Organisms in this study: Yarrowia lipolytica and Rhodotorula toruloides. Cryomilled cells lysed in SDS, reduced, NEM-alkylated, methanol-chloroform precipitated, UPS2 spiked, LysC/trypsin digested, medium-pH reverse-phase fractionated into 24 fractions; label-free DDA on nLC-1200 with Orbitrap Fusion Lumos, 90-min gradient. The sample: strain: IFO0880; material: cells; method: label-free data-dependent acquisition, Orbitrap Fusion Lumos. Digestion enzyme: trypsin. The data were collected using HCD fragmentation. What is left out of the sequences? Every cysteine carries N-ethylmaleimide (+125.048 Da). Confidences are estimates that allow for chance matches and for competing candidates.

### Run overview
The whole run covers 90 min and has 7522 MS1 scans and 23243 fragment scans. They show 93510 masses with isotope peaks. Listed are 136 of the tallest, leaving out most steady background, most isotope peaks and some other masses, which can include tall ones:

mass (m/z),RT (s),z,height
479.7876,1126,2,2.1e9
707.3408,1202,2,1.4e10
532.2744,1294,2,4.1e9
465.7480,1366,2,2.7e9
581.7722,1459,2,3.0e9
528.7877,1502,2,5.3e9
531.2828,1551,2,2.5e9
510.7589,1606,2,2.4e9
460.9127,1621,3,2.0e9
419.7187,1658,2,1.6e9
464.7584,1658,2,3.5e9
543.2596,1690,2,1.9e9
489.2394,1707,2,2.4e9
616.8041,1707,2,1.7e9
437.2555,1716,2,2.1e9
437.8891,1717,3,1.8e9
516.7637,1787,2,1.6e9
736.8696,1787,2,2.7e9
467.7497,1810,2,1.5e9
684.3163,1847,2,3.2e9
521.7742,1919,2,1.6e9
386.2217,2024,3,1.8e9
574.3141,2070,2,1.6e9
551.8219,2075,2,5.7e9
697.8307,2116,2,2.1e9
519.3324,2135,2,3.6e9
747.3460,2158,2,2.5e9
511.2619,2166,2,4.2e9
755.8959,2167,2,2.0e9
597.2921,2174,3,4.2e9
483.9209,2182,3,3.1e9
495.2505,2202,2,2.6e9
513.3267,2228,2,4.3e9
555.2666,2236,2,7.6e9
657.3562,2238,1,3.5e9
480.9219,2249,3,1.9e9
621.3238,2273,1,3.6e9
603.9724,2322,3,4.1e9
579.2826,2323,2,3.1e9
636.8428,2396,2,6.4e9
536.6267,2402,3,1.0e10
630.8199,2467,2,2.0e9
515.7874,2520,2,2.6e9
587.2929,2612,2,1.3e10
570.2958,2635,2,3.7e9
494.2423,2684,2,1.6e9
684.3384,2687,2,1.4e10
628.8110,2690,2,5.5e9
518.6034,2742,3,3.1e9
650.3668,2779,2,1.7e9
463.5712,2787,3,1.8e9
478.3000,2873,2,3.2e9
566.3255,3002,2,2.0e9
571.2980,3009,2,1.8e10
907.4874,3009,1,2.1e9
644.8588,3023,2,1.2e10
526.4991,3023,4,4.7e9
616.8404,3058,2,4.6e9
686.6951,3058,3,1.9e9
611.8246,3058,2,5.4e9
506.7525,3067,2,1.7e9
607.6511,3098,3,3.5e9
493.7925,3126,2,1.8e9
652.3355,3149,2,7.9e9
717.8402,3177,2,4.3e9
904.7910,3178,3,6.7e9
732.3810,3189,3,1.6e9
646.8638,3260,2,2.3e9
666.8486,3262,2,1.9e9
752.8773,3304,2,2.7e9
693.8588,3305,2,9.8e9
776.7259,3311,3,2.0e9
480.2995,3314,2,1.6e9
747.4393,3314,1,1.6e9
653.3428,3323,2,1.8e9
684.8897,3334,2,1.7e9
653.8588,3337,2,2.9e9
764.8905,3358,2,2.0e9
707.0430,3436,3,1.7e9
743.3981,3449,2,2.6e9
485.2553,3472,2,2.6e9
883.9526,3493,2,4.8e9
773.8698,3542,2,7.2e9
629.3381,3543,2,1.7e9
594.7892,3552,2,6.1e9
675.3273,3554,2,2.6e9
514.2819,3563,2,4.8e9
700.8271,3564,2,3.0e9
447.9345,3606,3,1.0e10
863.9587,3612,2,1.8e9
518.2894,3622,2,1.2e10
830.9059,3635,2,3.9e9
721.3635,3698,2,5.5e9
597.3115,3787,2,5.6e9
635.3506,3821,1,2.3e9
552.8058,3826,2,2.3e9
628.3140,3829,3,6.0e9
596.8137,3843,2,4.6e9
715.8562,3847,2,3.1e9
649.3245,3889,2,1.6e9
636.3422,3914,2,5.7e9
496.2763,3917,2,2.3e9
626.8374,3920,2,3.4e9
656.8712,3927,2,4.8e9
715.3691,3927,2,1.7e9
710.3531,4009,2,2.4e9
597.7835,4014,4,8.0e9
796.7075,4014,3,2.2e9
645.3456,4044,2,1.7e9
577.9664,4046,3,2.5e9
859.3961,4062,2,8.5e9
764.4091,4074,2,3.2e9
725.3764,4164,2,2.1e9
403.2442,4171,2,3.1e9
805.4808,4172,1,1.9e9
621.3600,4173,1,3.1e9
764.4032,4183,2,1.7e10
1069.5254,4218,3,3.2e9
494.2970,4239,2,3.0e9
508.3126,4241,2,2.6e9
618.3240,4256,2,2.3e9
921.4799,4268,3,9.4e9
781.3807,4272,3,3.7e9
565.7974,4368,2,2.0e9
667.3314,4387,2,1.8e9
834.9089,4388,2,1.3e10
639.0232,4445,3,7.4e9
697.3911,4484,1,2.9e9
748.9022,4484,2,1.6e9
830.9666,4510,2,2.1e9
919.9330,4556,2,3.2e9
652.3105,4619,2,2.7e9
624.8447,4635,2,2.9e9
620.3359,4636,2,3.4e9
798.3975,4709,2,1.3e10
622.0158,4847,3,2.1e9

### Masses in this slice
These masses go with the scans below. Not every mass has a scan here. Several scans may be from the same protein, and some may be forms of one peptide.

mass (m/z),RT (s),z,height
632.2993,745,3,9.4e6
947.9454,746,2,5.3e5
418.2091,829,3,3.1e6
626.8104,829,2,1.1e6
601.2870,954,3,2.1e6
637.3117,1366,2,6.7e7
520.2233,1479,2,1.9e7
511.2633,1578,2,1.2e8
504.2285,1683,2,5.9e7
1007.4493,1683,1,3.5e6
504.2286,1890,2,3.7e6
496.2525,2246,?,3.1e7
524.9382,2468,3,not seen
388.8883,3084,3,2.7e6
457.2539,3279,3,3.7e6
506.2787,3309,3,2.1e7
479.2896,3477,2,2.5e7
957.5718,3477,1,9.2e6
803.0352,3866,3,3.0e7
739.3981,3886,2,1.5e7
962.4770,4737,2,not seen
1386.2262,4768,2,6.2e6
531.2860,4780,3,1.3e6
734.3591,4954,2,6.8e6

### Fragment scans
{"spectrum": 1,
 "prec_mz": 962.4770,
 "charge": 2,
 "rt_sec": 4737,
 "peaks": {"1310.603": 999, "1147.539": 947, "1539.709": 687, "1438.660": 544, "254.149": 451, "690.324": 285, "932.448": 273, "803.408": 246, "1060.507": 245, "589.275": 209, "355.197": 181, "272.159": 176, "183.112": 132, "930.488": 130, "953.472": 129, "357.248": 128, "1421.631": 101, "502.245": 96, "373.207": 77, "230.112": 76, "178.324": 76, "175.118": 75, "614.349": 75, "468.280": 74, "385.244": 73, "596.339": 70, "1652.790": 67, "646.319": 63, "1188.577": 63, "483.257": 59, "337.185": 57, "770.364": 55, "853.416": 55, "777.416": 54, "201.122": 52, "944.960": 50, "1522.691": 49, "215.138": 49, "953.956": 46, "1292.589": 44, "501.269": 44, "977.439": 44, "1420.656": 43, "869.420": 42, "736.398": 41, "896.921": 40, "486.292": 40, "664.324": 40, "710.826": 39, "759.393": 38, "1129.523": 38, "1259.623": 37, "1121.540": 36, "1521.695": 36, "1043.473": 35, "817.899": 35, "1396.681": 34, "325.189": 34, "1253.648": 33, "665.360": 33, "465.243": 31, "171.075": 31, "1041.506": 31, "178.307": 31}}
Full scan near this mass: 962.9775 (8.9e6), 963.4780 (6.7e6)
Proposed peptides:
- ISALTQYSQELTSCVR | secure, 99%
Fragment ions:
* 175.118 = y1
* 183.112 = b2-H2O
* 201.122 = b2
* 215.138 = int. LT
* 230.112 = int. TQ
* 254.149 = b3-H2O
* 272.159 = b3
* 357.248 = a4
* 373.207 = int. SALT
* 385.244 = b4
* 468.280 = b5-H2O
* 486.292 = b5
* 502.245 = y3
* 589.275 = y4
* 596.339 = b6-H2O
* 614.349 = b6
* 690.324 = y5
* 710.826 = y11-H2O²⁺
* 770.364 = y12²⁺
* 777.416 = b7
* 803.408 = y6
* 817.899 = y13-H2O²⁺
* 853.416 = y14-H2O²⁺
* 896.921 = y15-H2O²⁺
* 932.448 = y7
* 953.472 = precursor-H2O²⁺
* 953.956 = precursor-NH3²⁺
* 1043.473 = y8-NH3
* 1060.507 = y8
* 1121.540 = b10
* 1129.523 = y9-H2O
* 1147.539 = y9
* 1292.589 = y10-H2O
* 1310.603 = y10
* 1420.656 = y11-H2O
* 1421.631 = y11-NH3
* 1438.660 = y11
* 1521.695 = y12-H2O
* 1522.691 = y12-NH3
* 1539.709 = y12
* 1652.790 = y13

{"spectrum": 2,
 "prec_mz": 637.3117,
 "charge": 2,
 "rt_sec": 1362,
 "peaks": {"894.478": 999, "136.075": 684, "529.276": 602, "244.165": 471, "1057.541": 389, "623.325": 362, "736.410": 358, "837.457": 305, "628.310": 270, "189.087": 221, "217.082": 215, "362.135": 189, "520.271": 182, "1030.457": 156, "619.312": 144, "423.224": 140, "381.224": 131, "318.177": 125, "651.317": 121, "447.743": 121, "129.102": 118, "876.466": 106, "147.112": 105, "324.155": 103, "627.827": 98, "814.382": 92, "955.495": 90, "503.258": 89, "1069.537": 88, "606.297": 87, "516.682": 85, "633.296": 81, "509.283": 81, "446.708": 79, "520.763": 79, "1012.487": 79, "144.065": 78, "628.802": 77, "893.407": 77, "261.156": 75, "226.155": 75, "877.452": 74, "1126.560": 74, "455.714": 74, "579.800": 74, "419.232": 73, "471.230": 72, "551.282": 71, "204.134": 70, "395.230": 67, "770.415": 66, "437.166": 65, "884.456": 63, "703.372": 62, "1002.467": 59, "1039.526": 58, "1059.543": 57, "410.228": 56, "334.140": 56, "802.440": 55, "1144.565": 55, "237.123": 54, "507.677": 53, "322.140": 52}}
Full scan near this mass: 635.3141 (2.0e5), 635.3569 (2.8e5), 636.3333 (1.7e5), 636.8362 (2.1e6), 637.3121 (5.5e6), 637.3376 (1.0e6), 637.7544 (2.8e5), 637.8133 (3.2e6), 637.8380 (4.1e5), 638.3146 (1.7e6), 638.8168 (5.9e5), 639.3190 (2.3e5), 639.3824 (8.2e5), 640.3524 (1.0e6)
Proposed peptides:
- DTYGTLNQHPK | secure, 99%
Fragment ions:
* 129.102 = y1-H2O
* 136.075 = imm Y
* 147.112 = y1
* 189.087 = a2
* 217.082 = b2
* 226.155 = y2-H2O
* 244.165 = y2
* 322.140 = int. TYG
* 362.135 = b3-H2O
* 381.224 = y3
* 410.228 = y7-H2O²⁺
* 419.232 = y7²⁺
* 437.166 = b4
* 447.743 = y8²⁺
* 509.283 = y4
* 520.271 = y9-H2O²⁺
* 520.763 = y9-NH3²⁺
* 529.276 = y9²⁺
* 579.800 = y10²⁺
* 606.297 = y5-NH3
* 623.325 = y5
* 628.310 = precursor-H2O²⁺
* 628.802 = precursor-NH3²⁺
* 736.410 = y6
* 837.457 = y7
* 876.466 = y8-H2O
* 877.452 = y8-NH3
* 893.407 = b8
* 894.478 = y8
* 1002.467 = a9
* 1030.457 = b9
* 1039.526 = y9-H2O
* 1057.541 = y9

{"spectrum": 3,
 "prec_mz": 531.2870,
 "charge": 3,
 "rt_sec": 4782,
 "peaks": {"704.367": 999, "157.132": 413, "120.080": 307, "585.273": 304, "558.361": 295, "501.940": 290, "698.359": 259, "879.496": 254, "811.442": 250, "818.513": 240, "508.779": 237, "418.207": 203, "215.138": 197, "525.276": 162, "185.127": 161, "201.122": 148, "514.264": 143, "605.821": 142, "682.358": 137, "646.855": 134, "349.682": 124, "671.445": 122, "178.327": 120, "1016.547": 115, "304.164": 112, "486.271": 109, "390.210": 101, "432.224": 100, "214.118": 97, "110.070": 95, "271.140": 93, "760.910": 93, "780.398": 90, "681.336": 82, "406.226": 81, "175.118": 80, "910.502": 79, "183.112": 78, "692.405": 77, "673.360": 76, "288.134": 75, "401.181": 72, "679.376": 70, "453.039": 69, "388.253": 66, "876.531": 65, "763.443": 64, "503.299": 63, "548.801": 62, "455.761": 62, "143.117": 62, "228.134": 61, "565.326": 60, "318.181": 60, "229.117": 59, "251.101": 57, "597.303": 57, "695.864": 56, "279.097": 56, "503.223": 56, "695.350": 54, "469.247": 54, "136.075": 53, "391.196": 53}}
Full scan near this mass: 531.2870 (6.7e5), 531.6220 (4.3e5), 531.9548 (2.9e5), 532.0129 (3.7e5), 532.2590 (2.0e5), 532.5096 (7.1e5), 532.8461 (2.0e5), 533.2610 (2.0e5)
Proposed peptides:
- ALDYLHSLDIIYR | secure, 99%
Fragment ions:
* 110.070 = imm H
* 136.075 = imm Y
* 157.132 = a2
* 175.118 = y1
* 185.127 = b2
* 508.779 = y8²⁺
* 525.276 = precursor-H2O³⁺
* 565.326 = y9²⁺
* 646.855 = y10²⁺
* 679.376 = y5
* 695.350 = b6-H2O
* 695.864 = y11-NH3²⁺
* 704.367 = y11²⁺
* 760.910 = y12²⁺
* 879.496 = y7
* 1016.547 = y8

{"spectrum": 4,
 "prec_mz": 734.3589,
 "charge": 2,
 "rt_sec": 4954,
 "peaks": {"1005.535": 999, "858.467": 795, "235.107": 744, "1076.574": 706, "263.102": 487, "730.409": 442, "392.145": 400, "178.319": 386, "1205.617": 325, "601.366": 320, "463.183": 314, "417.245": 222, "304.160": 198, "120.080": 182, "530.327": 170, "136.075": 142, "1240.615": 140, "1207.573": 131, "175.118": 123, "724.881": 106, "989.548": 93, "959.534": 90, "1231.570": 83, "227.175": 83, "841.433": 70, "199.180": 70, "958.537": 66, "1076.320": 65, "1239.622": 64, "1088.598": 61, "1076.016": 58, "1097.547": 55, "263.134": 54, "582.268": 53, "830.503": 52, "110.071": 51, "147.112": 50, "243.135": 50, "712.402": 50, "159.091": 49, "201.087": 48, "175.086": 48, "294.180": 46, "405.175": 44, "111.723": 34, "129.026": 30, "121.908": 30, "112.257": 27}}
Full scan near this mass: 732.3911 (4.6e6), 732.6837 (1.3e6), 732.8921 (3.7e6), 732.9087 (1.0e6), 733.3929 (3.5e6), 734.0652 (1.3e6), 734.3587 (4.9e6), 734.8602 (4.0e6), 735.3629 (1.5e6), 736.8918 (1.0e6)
Proposed peptides:
- DFEAFQEALLER | secure, 99%
Fragment ions:
* 120.080 = imm F
* 175.118 = y1
* 199.180 = int. LL-CO
* 201.087 = int. EA
* 227.175 = int. LL
* 235.107 = a2
* 243.135 = int. LE
* 263.102 = b2
* 304.160 = y2
* 392.145 = b3
* 405.175 = int. FQE
* 417.245 = y3
* 463.183 = b4
* 530.327 = y4
* 601.366 = y5
* 712.402 = y6-H2O
* 730.409 = y6
* 841.433 = y7-NH3
* 858.467 = y7
* 1005.535 = y8
* 1076.574 = y9
* 1205.617 = y10

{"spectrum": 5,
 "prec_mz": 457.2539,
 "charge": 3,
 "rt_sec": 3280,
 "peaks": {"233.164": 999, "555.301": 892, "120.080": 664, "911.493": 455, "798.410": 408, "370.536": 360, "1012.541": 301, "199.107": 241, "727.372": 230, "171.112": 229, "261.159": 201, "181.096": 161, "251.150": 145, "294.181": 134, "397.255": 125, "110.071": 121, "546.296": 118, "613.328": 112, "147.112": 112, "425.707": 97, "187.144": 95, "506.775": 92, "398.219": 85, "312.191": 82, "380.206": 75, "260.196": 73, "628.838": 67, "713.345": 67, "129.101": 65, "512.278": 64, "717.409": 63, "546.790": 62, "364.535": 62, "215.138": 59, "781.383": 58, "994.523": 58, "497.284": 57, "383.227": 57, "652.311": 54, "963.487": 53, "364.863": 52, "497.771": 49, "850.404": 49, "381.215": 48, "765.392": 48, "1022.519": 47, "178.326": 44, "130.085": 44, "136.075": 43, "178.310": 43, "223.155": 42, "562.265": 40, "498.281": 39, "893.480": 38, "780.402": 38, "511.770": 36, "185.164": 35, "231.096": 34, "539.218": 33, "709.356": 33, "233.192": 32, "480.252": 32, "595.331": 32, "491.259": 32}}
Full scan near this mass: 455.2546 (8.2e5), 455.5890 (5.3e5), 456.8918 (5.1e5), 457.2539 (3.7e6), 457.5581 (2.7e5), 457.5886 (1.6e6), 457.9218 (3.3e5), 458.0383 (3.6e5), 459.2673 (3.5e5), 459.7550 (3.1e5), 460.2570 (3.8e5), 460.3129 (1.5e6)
Proposed peptides:
- LFPTLANTDHLK | secure, 99%
Fragment ions:
* 110.071 = imm H
* 120.080 = imm F
* 129.101 = y1-H2O
* 130.085 = y1-NH3
* 147.112 = y1
* 171.112 = int. PT-CO
* 181.096 = int. PT-H2O
* 187.144 = int. TL-CO
* 199.107 = int. PT
* 215.138 = int. TL
* 223.155 = int. HL-CO
* 233.164 = a2
* 251.150 = int. HL
* 260.196 = y2
* 261.159 = b2
* 294.181 = int. PTL-H2O
* 312.191 = int. PTL
* 370.536 = y10³⁺
* 383.227 = int. PTLA
* 397.255 = y3
* 497.771 = y9-H2O²⁺
* 506.775 = y9²⁺
* 512.278 = y4
* 546.296 = y10-H2O²⁺
* 546.790 = y10-NH3²⁺
* 555.301 = y10²⁺
* 613.328 = y5
* 628.838 = y11²⁺
* 709.356 = y6-H2O
* 727.372 = y6
* 780.402 = y7-H2O
* 781.383 = y7-NH3
* 798.410 = y7
* 893.480 = y8-H2O
* 911.493 = y8
* 994.523 = y9-H2O
* 1012.541 = y9

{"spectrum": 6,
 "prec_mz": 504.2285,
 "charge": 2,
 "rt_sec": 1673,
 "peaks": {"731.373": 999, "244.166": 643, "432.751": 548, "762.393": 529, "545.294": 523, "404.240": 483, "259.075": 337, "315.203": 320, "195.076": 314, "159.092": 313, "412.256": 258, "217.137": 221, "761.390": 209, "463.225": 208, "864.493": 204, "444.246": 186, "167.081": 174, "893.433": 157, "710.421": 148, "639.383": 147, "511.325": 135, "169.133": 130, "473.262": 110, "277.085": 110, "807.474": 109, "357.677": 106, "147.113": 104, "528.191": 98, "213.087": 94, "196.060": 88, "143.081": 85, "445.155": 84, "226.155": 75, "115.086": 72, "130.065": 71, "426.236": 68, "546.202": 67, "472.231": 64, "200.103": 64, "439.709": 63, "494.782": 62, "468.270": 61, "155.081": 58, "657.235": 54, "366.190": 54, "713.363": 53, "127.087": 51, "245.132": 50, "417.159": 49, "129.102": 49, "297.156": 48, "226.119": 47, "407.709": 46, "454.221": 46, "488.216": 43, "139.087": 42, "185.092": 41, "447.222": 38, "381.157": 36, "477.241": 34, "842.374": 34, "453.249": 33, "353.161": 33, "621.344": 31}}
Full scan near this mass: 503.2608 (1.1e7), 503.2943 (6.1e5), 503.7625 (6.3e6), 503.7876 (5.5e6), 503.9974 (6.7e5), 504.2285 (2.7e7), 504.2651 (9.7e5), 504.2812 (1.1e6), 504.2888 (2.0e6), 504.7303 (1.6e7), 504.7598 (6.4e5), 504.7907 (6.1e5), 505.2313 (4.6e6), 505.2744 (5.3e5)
Proposed peptides:
- EM(+15.99)WTEAPK | secure, 99%
Fragment ions:
* 129.102 = y1-H2O
* 147.113 = y1
* 159.092 = imm W
* 213.087 = b2-CH4SO
* 226.155 = y2-H2O
* 244.166 = y2
* 259.075 = b2-H2O
* 277.085 = b2
* 315.203 = y3
* 357.677 = y6-NH3²⁺
* 366.190 = y6²⁺
* 407.709 = y7-CH4SO²⁺
* 426.236 = y4-H2O
* 439.709 = y7²⁺
* 444.246 = y4
* 445.155 = b3-H2O
* 472.231 = precursor-CH4SO²⁺
* 488.216 = int. WTEA
* 545.294 = y5
* 546.202 = b4-H2O
* 713.363 = y6-H2O
* 731.373 = y6

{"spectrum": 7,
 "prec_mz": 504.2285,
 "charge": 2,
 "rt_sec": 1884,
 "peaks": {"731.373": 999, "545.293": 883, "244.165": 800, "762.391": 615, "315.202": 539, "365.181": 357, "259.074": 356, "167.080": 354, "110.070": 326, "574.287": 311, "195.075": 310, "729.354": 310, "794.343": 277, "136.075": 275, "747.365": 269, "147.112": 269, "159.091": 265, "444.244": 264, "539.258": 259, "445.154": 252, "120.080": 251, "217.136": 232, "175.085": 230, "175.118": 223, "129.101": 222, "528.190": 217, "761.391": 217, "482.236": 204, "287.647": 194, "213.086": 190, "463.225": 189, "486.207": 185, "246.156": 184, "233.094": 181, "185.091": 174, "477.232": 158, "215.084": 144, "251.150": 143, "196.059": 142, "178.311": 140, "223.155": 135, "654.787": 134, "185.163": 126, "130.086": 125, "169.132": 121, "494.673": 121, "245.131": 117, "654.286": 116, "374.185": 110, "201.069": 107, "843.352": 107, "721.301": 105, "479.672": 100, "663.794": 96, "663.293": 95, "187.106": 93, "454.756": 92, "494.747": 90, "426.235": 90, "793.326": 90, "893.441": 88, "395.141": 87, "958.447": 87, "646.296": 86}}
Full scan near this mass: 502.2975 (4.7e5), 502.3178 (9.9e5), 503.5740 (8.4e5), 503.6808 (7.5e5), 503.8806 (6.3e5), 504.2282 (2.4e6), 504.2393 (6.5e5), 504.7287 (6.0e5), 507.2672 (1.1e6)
The same precursor as scan 6, but 4 min later. Shared peaks include that scan's y1, y2, y3, y4, y5 and y6.
Proposed peptides:
- EM(+15.99)WTEAPK | secure, 99%
Fragment ions:
* 129.101 = y1-H2O
* 130.086 = y1-NH3
* 147.112 = y1
* 159.091 = imm W
* 213.086 = b2-CH4SO
* 244.165 = y2
* 259.074 = b2-H2O
* 315.202 = y3
* 426.235 = y4-H2O
* 444.244 = y4
* 445.154 = b3-H2O
* 545.293 = y5
* 731.373 = y6

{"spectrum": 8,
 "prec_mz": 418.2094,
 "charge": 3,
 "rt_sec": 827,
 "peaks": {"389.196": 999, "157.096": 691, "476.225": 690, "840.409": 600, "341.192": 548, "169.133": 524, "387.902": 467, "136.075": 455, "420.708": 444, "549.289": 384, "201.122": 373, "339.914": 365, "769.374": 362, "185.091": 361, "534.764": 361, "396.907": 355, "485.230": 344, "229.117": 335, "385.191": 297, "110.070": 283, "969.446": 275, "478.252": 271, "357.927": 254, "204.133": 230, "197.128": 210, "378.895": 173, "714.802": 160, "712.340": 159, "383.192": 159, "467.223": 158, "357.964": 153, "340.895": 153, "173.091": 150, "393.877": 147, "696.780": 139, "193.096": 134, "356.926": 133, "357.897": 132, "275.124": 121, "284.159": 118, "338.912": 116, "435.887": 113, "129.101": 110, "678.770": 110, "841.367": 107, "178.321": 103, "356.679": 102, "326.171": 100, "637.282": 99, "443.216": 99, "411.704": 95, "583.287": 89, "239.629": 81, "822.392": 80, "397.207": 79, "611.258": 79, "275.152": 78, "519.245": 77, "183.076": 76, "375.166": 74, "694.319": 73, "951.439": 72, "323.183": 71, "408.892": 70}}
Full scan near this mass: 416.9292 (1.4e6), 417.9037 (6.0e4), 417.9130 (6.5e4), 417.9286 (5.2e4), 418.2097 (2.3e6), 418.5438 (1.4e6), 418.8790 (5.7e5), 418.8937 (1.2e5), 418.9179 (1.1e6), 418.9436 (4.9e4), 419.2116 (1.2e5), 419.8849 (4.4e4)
Proposed peptides:
- SPVEAGYAHHGK | probable, 90%
Fragment ions:
* 110.070 = imm H
* 129.101 = y1-H2O
* 136.075 = imm Y
* 157.096 = a2
* 169.133 = int. PV-CO
* 185.091 = b2
* 197.128 = int. PV
* 201.122 = int. VE-CO
* 204.133 = y2
* 229.117 = int. VE
* 239.629 = y4²⁺
* 275.124 = int. HH
* 275.152 = y5²⁺
* 284.159 = b3
* 323.183 = y3-H2O
* 326.171 = int. PVE
* 341.192 = y3
* 356.679 = y6²⁺
* 385.191 = y7²⁺
* 389.196 = y11³⁺
* 397.207 = int. PVEA
* 420.708 = y8²⁺
* 476.225 = y9-H2O²⁺
* 478.252 = y4
* 485.230 = y9²⁺
* 534.764 = y10²⁺
* 549.289 = y5
* 583.287 = y11²⁺
* 712.340 = y6
* 769.374 = y7
* 840.409 = y8
* 951.439 = y9-H2O
* 969.446 = y9

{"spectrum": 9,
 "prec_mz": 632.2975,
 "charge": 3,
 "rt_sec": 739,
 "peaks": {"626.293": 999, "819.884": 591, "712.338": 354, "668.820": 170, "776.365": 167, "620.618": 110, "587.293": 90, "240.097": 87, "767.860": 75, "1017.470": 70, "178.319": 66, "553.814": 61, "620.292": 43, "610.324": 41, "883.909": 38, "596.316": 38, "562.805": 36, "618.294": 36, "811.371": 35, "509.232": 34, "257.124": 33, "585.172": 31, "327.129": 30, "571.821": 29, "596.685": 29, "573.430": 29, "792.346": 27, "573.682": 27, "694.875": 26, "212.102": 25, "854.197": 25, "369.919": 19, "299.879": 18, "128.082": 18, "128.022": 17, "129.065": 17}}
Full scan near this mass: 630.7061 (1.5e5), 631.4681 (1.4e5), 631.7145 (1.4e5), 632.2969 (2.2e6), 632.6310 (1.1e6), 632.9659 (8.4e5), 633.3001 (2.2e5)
Proposed peptides:
- QQSQSYRPQSSNSQNR | secure, 99%
Fragment ions:
* 240.097 = b2-NH3
* 257.124 = b2
* 327.129 = b3-NH3
* 587.293 = y10²⁺
* 618.294 = y5
* 626.293 = precursor-H2O³⁺
* 668.820 = y11²⁺
* 712.338 = y12²⁺
* 776.365 = y13²⁺
* 811.371 = y14-NH3²⁺
* 819.884 = y14²⁺
* 883.909 = y15²⁺
* 1017.470 = y9

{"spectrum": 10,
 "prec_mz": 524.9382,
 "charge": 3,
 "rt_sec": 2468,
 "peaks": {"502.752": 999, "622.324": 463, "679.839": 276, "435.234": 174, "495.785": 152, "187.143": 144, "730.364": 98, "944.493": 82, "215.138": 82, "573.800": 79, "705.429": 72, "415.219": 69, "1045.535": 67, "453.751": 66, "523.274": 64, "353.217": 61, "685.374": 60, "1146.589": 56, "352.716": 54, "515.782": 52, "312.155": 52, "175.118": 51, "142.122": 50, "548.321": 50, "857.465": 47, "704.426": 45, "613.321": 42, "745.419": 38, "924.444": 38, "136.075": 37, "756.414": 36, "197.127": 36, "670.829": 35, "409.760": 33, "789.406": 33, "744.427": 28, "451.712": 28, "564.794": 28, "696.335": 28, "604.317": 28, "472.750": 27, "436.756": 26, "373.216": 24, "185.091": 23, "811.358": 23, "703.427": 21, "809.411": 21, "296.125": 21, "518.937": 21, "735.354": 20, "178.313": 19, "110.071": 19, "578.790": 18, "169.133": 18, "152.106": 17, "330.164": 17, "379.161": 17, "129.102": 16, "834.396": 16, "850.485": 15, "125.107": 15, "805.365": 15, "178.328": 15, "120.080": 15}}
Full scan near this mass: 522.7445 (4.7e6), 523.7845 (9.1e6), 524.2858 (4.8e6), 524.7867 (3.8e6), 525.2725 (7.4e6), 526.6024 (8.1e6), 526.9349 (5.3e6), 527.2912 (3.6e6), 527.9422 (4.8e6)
Proposed peptides:
- LTDPTTSTAHIPYR | secure, 99%
Fragment ions:
* 110.071 = imm H
* 136.075 = imm Y
* 175.118 = y1
* 187.143 = a2
* 197.127 = b2-H2O
* 215.138 = b2
* 312.155 = b3-H2O
* 330.164 = b3
* 415.219 = y11³⁺
* 435.234 = y3
* 472.750 = y8²⁺
* 518.937 = precursor-H2O³⁺
* 523.274 = y9²⁺
* 548.321 = y4
* 564.794 = y10-H2O²⁺
* 573.800 = y10²⁺
* 613.321 = y11-H2O²⁺
* 622.324 = y11²⁺
* 670.829 = y12-H2O²⁺
* 679.839 = y12²⁺
* 685.374 = y5
* 730.364 = y13²⁺
* 756.414 = y6
* 857.465 = y7
* 944.493 = y8
* 1045.535 = y9
* 1146.589 = y10

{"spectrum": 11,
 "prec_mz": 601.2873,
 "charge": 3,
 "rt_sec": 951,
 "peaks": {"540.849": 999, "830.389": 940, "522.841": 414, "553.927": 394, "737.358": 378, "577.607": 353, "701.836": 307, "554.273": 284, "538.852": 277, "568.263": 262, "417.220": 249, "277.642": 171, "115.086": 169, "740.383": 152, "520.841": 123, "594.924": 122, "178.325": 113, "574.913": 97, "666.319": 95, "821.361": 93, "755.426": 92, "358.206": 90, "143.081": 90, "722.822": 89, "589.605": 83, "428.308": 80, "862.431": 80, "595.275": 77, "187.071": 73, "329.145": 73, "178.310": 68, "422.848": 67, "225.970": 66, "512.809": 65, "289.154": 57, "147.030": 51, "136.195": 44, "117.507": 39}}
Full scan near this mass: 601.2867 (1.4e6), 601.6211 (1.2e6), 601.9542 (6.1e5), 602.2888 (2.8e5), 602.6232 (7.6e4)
Proposed peptides: unassigned

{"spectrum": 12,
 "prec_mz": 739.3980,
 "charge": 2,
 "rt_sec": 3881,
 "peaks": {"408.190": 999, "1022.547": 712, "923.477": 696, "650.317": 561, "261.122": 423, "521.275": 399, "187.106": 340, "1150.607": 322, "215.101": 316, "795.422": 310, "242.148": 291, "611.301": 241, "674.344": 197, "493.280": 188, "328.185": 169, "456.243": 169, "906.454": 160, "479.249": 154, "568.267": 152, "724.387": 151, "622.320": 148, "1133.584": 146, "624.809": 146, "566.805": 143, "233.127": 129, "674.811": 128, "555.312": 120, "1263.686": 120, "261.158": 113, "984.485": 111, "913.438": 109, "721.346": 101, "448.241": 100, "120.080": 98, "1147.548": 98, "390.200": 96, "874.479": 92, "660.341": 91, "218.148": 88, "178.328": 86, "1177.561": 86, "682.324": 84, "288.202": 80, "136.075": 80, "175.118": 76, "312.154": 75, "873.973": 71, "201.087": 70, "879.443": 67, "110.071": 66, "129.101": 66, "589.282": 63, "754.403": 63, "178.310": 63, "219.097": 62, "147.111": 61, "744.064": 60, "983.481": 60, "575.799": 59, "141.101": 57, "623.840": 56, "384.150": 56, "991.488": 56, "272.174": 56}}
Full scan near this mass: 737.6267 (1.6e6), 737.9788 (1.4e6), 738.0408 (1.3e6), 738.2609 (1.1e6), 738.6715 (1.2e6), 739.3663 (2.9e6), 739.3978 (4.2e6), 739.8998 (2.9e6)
Proposed peptides:
- DVLQVQAIYTEAK | secure, 99%
Fragment ions:
* 129.101 = y1-H2O
* 136.075 = imm Y
* 147.111 = y1
* 187.106 = a2
* 201.087 = int. EA
* 215.101 = b2
* 218.148 = y2
* 242.148 = int. LQ
* 328.185 = b3
* 448.241 = y4
* 456.243 = b4
* 555.312 = b5
* 566.805 = y10-H2O²⁺
* 575.799 = y10²⁺
* 611.301 = y5
* 623.840 = y11-NH3²⁺
* 724.387 = y6
* 754.403 = b7
* 795.422 = y7
* 906.454 = y8-NH3
* 923.477 = y8
* 1022.547 = y9
* 1133.584 = y10-NH3
* 1150.607 = y10
* 1263.686 = y11

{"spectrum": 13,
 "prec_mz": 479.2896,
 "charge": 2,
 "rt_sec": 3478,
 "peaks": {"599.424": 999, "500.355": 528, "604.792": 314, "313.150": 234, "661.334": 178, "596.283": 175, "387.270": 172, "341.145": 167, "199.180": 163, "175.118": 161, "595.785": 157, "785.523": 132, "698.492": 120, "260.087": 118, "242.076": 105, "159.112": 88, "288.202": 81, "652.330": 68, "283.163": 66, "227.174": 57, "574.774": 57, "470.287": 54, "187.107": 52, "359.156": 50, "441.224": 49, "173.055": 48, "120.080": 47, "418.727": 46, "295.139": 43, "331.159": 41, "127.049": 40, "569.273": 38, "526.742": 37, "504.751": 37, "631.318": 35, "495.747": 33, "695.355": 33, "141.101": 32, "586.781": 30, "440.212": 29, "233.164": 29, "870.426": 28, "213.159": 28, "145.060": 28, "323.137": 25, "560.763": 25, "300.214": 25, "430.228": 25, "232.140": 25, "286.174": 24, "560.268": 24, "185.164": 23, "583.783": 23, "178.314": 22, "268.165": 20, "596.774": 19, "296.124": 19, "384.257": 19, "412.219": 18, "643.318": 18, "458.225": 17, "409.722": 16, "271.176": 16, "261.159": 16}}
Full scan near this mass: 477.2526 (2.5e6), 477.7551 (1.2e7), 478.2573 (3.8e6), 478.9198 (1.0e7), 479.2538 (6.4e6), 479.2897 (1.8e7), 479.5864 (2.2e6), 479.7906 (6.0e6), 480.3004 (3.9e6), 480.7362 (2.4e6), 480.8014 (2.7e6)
Proposed peptides:
- GDSVVLVLR | secure, 99%
Fragment ions:
* 145.060 = a2
* 159.112 = int. SV-CO
* 173.055 = b2
* 175.118 = y1
* 185.164 = int. VL-CO
* 187.107 = int. SV
* 213.159 = int. VL
* 242.076 = b3-H2O
* 260.087 = b3
* 268.165 = int. SVV-H2O
* 271.176 = y2-NH3
* 286.174 = int. SVV
* 288.202 = y2
* 300.214 = y5²⁺
* 331.159 = a4
* 341.145 = b4-H2O
* 359.156 = b4
* 384.257 = y7-H2O²⁺
* 387.270 = y3
* 430.228 = a5
* 440.212 = b5-H2O
* 458.225 = b5
* 470.287 = precursor-H2O²⁺
* 500.355 = y4
* 599.424 = y5
* 698.492 = y6
* 785.523 = y7

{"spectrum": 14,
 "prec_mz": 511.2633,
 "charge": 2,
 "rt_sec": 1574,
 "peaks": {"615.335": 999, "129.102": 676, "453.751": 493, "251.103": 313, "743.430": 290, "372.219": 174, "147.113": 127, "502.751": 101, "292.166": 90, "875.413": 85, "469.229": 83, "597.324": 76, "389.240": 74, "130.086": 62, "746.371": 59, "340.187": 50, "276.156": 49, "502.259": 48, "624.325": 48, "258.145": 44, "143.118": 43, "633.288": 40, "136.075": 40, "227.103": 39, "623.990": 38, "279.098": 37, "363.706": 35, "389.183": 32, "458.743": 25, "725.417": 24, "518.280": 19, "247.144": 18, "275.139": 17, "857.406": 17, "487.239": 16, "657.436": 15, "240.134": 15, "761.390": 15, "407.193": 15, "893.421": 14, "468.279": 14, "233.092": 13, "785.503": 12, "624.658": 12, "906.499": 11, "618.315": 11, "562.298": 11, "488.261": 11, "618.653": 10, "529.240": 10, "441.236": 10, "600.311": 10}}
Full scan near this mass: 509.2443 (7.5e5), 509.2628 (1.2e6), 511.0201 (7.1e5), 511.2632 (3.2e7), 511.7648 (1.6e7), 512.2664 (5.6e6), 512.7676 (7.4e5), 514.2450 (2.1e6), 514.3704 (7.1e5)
Proposed peptides:
- DYKPELEK | secure, 99%
Fragment ions:
* 129.102 = y1-H2O
* 130.086 = y1-NH3
* 136.075 = imm Y
* 147.113 = y1
* 227.103 = int. PE
* 251.103 = a2
* 258.145 = y2-H2O
* 276.156 = y2
* 279.098 = b2
* 292.166 = int. YK
* 340.187 = int. PEL
* 363.706 = y6-NH3²⁺
* 372.219 = y6²⁺
* 389.183 = b3-H2O
* 389.240 = y3
* 407.193 = b3
* 453.751 = y7²⁺
* 468.279 = int. KPEL
* 469.229 = int. PELE
* 502.259 = precursor-H2O²⁺
* 502.751 = precursor-NH3²⁺
* 518.280 = y4
* 597.324 = y5-H2O
* 615.335 = y5
* 633.288 = b5
* 725.417 = y6-H2O
* 743.430 = y6
* 746.371 = b6
* 857.406 = b7-H2O
* 875.413 = b7
* 906.499 = y7

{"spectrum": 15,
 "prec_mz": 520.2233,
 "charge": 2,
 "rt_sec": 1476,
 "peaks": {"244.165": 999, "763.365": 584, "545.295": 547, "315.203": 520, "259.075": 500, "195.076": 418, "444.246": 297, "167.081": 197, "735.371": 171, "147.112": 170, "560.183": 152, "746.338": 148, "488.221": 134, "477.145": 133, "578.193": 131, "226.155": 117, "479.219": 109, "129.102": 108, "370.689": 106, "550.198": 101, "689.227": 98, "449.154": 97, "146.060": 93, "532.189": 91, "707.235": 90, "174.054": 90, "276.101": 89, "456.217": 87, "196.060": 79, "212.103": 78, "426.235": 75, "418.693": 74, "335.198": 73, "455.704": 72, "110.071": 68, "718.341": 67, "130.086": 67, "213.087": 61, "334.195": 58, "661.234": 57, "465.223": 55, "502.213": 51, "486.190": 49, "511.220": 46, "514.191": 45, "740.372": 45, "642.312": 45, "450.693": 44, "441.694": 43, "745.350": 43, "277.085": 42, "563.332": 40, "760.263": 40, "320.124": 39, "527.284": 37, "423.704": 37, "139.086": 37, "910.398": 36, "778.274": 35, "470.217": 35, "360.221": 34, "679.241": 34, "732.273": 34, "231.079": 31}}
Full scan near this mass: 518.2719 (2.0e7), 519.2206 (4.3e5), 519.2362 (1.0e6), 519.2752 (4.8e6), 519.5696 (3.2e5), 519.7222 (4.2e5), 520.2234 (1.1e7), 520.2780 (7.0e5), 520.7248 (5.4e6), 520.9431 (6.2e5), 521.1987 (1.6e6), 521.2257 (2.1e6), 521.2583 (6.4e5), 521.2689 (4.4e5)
Relative to scan 6, this peptide measures about 31.99 Da heavier. Shared peaks include that scan's b2, y1, y2, y3, y4 and y5. Moved by the same mass, divided by the ion's charge: scan 6's y6 to 763.365, y7²⁺ to 455.704.
Proposed peptides:
- EM(+15.99)W(+31.99)TEAPK | probable, 90%
Fragment ions:
* 129.102 = y1-H2O
* 130.086 = y1-NH3
* 147.112 = y1
* 213.087 = b2-CH4SO
* 226.155 = y2-H2O
* 244.165 = y2
* 259.075 = b2-H2O
* 277.085 = b2
* 315.203 = y3
* 320.124 = int. W(+31.99)T
* 423.704 = y7-CH4SO²⁺
* 426.235 = y4-H2O
* 444.246 = y4
* 455.704 = y7²⁺
* 477.145 = b3-H2O
* 488.221 = precursor-CH4SO²⁺
* 511.220 = precursor-H2O²⁺
* 527.284 = y5-H2O
* 545.295 = y5
* 578.193 = b4-H2O
* 707.235 = b5-H2O
* 745.350 = y6-H2O
* 746.338 = y6-NH3
* 763.365 = y6
* 778.274 = b6-H2O
* 910.398 = y7

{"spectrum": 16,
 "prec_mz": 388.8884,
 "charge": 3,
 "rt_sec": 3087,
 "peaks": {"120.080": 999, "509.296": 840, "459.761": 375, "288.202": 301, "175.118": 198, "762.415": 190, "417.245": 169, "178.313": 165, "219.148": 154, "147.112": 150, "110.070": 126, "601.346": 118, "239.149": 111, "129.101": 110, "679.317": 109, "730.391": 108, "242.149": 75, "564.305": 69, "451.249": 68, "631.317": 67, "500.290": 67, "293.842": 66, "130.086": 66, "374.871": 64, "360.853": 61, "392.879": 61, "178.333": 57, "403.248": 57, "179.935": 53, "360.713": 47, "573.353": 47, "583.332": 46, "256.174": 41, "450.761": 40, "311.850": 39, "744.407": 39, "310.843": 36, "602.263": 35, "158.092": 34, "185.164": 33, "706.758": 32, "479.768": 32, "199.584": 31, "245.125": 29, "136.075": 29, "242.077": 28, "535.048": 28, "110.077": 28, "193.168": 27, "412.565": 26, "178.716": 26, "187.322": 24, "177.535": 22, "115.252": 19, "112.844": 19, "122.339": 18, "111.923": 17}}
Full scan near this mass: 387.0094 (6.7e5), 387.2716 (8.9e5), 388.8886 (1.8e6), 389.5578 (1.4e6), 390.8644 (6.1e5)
Proposed peptides:
- FVRPTFELR | secure, 99%
Fragment ions:
* 120.080 = imm F
* 158.092 = y1-NH3
* 175.118 = y1
* 219.148 = a2
* 256.174 = int. VR
* 288.202 = y2
* 403.248 = b3
* 417.245 = y3
* 450.761 = y7-H2O²⁺
* 451.249 = y7-NH3²⁺
* 459.761 = y7²⁺
* 509.296 = y8²⁺
* 573.353 = a5
* 583.332 = b5-H2O
* 601.346 = b5
* 744.407 = y6-H2O
* 762.415 = y6

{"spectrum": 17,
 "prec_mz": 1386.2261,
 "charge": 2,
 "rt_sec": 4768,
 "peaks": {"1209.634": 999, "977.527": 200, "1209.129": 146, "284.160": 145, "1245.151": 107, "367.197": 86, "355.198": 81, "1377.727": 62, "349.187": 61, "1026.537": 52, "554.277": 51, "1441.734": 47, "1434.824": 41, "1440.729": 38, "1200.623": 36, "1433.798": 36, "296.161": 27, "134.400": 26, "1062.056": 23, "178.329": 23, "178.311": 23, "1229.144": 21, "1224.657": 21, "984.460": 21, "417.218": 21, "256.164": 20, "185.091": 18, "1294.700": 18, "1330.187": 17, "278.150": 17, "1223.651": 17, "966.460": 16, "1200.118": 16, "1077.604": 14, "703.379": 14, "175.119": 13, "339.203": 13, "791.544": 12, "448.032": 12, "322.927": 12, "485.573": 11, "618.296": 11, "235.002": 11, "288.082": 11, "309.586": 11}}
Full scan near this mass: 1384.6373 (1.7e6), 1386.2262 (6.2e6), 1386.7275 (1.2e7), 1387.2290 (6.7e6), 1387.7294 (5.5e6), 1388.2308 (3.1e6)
Proposed peptides:
- (+42.01)-AAVAPPTAPTTSSGSPIFVPNLVHNQR | probable, 90%
Fragment ions:
* 175.119 = y1
* 185.091 = b2
* 256.164 = a3
* 278.150 = int. PPT-H2O
* 284.160 = b3
* 296.161 = int. PPT
* 339.203 = int. AVAP
* 355.198 = b4
* 367.197 = int. APPT
* 417.218 = y3
* 554.277 = y4
* 703.379 = b8-H2O
* 977.527 = y8
* 1200.118 = y23-H2O²⁺
* 1200.623 = y23-NH3²⁺
* 1209.129 = y23²⁺
* 1223.651 = y10
* 1224.657 = y10+i
* 1377.727 = precursor-NH3²⁺
* 1433.798 = y12

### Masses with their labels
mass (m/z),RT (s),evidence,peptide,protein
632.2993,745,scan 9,QQSQSYRPQSSNSQNR,cAMP-dependent protein kinase (A0A2T0A3U3)
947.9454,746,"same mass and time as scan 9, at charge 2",QQSQSYRPQSSNSQNR,cAMP-dependent protein kinase (A0A2T0A3U3)
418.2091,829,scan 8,SPVEAGYAHHGK,cAMP-dependent protein kinase (A0A2T0A3U3)
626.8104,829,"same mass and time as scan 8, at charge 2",SPVEAGYAHHGK,cAMP-dependent protein kinase (A0A2T0A3U3)
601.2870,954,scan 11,unlabelled,-
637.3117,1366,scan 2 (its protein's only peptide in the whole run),DTYGTLNQHPK,Protein phosphatase 2C-domain containing protein (A0A2S9ZW90) (rests on one peptide)
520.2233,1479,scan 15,EM(+15.99)W(+31.99)TEAPK,Small nuclear ribonucleoprotein Sm D2 (A0A061BHK0)
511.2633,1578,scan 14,DYKPELEK,GPN-loop GTPase (A0A0K3CPX6)
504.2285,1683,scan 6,EM(+15.99)WTEAPK,Small nuclear ribonucleoprotein Sm D2 (A0A061BHK0)
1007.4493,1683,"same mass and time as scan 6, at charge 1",EM(+15.99)WTEAPK,Small nuclear ribonucleoprotein Sm D2 (A0A061BHK0)
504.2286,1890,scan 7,EM(+15.99)WTEAPK,Small nuclear ribonucleoprotein Sm D2 (A0A061BHK0)
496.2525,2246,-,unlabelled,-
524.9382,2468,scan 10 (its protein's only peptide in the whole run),LTDPTTSTAHIPYR,BY PROTMAP: gi|472584684|gb|EMS22270.1| centromeric protein E (Cenp-e protein) [Rhodosporidium toruloides NP11] gi|647399209|emb|CDR43760.1| RHTO0S08e05336g1_1 [Rhodosporidium toruloides] (A0A0K3CBD6) (rests on one peptide)
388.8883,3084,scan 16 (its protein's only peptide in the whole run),FVRPTFELR,TauD/TfdA-like domain-containing protein (A0A0K3CGJ8) (rests on one peptide)
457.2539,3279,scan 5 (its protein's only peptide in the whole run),LFPTLANTDHLK,Protection of telomeres protein 1 ssDNA-binding domain-containing protein (A0A0K3CR14) (rests on one peptide)
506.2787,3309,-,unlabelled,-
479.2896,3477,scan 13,GDSVVLVLR,Small nuclear ribonucleoprotein Sm D2 (A0A061BHK0)
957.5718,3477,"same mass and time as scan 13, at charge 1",GDSVVLVLR,Small nuclear ribonucleoprotein Sm D2 (A0A061BHK0)
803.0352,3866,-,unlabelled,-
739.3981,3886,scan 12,DVLQVQAIYTEAK,BY PROTMAP: gi|472588275|gb|EMS25747.1| kinetochore protein Nuf2 [Rhodosporidium toruloides NP11] gi|647396061|emb|CDR38083.1| RHTO0S03e03180g1_1 [Rhodosporidium toruloides] (A0A0K3CHM5)
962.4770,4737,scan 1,ISALTQYSQELTSCVR,BY PROTMAP: gi|472588275|gb|EMS25747.1| kinetochore protein Nuf2 [Rhodosporidium toruloides NP11] gi|647396061|emb|CDR38083.1| RHTO0S03e03180g1_1 [Rhodosporidium toruloides] (A0A0K3CHM5)
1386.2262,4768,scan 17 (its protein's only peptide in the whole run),(+42.01)-AAVAPPTAPTTSSGSPIFVPNLVHNQR,ER membrane protein complex subunit 6 (A0A2T0A043) (rests on one peptide)
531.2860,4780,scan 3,ALDYLHSLDIIYR,cAMP-dependent protein kinase (A0A2T0A3U3)
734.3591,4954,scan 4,DFEAFQEALLER,GPN-loop GTPase (A0A0K3CPX6)

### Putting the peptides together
- Scans 1 and 12: 2 peptides of BY PROTMAP: gi|472588275|gb|EMS25747.1| kinetochore protein Nuf2 [Rhodosporidium toruloides NP11] gi|647396061|emb|CDR38083.1| RHTO0S03e03180g1_1 [Rhodosporidium toruloides] (FGENESH: predicted gene_8.164, A0A0K3CHM5). These scans cover residues 186-198 and 278-293 of its 449 residues.
- Scans 3, 8 and 9: 3 peptides of cAMP-dependent protein kinase (AAT19DRAFT_16605, A0A2T0A3U3). These scans cover residues 74-101 and 357-369 of its 559 residues.
- Scans 4 and 14: 2 peptides of GPN-loop GTPase (FGENESH: predicted gene_9.443, A0A0K3CPX6). These scans cover residues 202-213 and 274-281 of its 378 residues.
- Scans 6, 7, 13 and 15: 2 peptides of Small nuclear ribonucleoprotein Sm D2 (FGENESH: predicted gene_2.609, A0A061BHK0). These scans cover residues 76-83 and 103-111 of its 113 residues.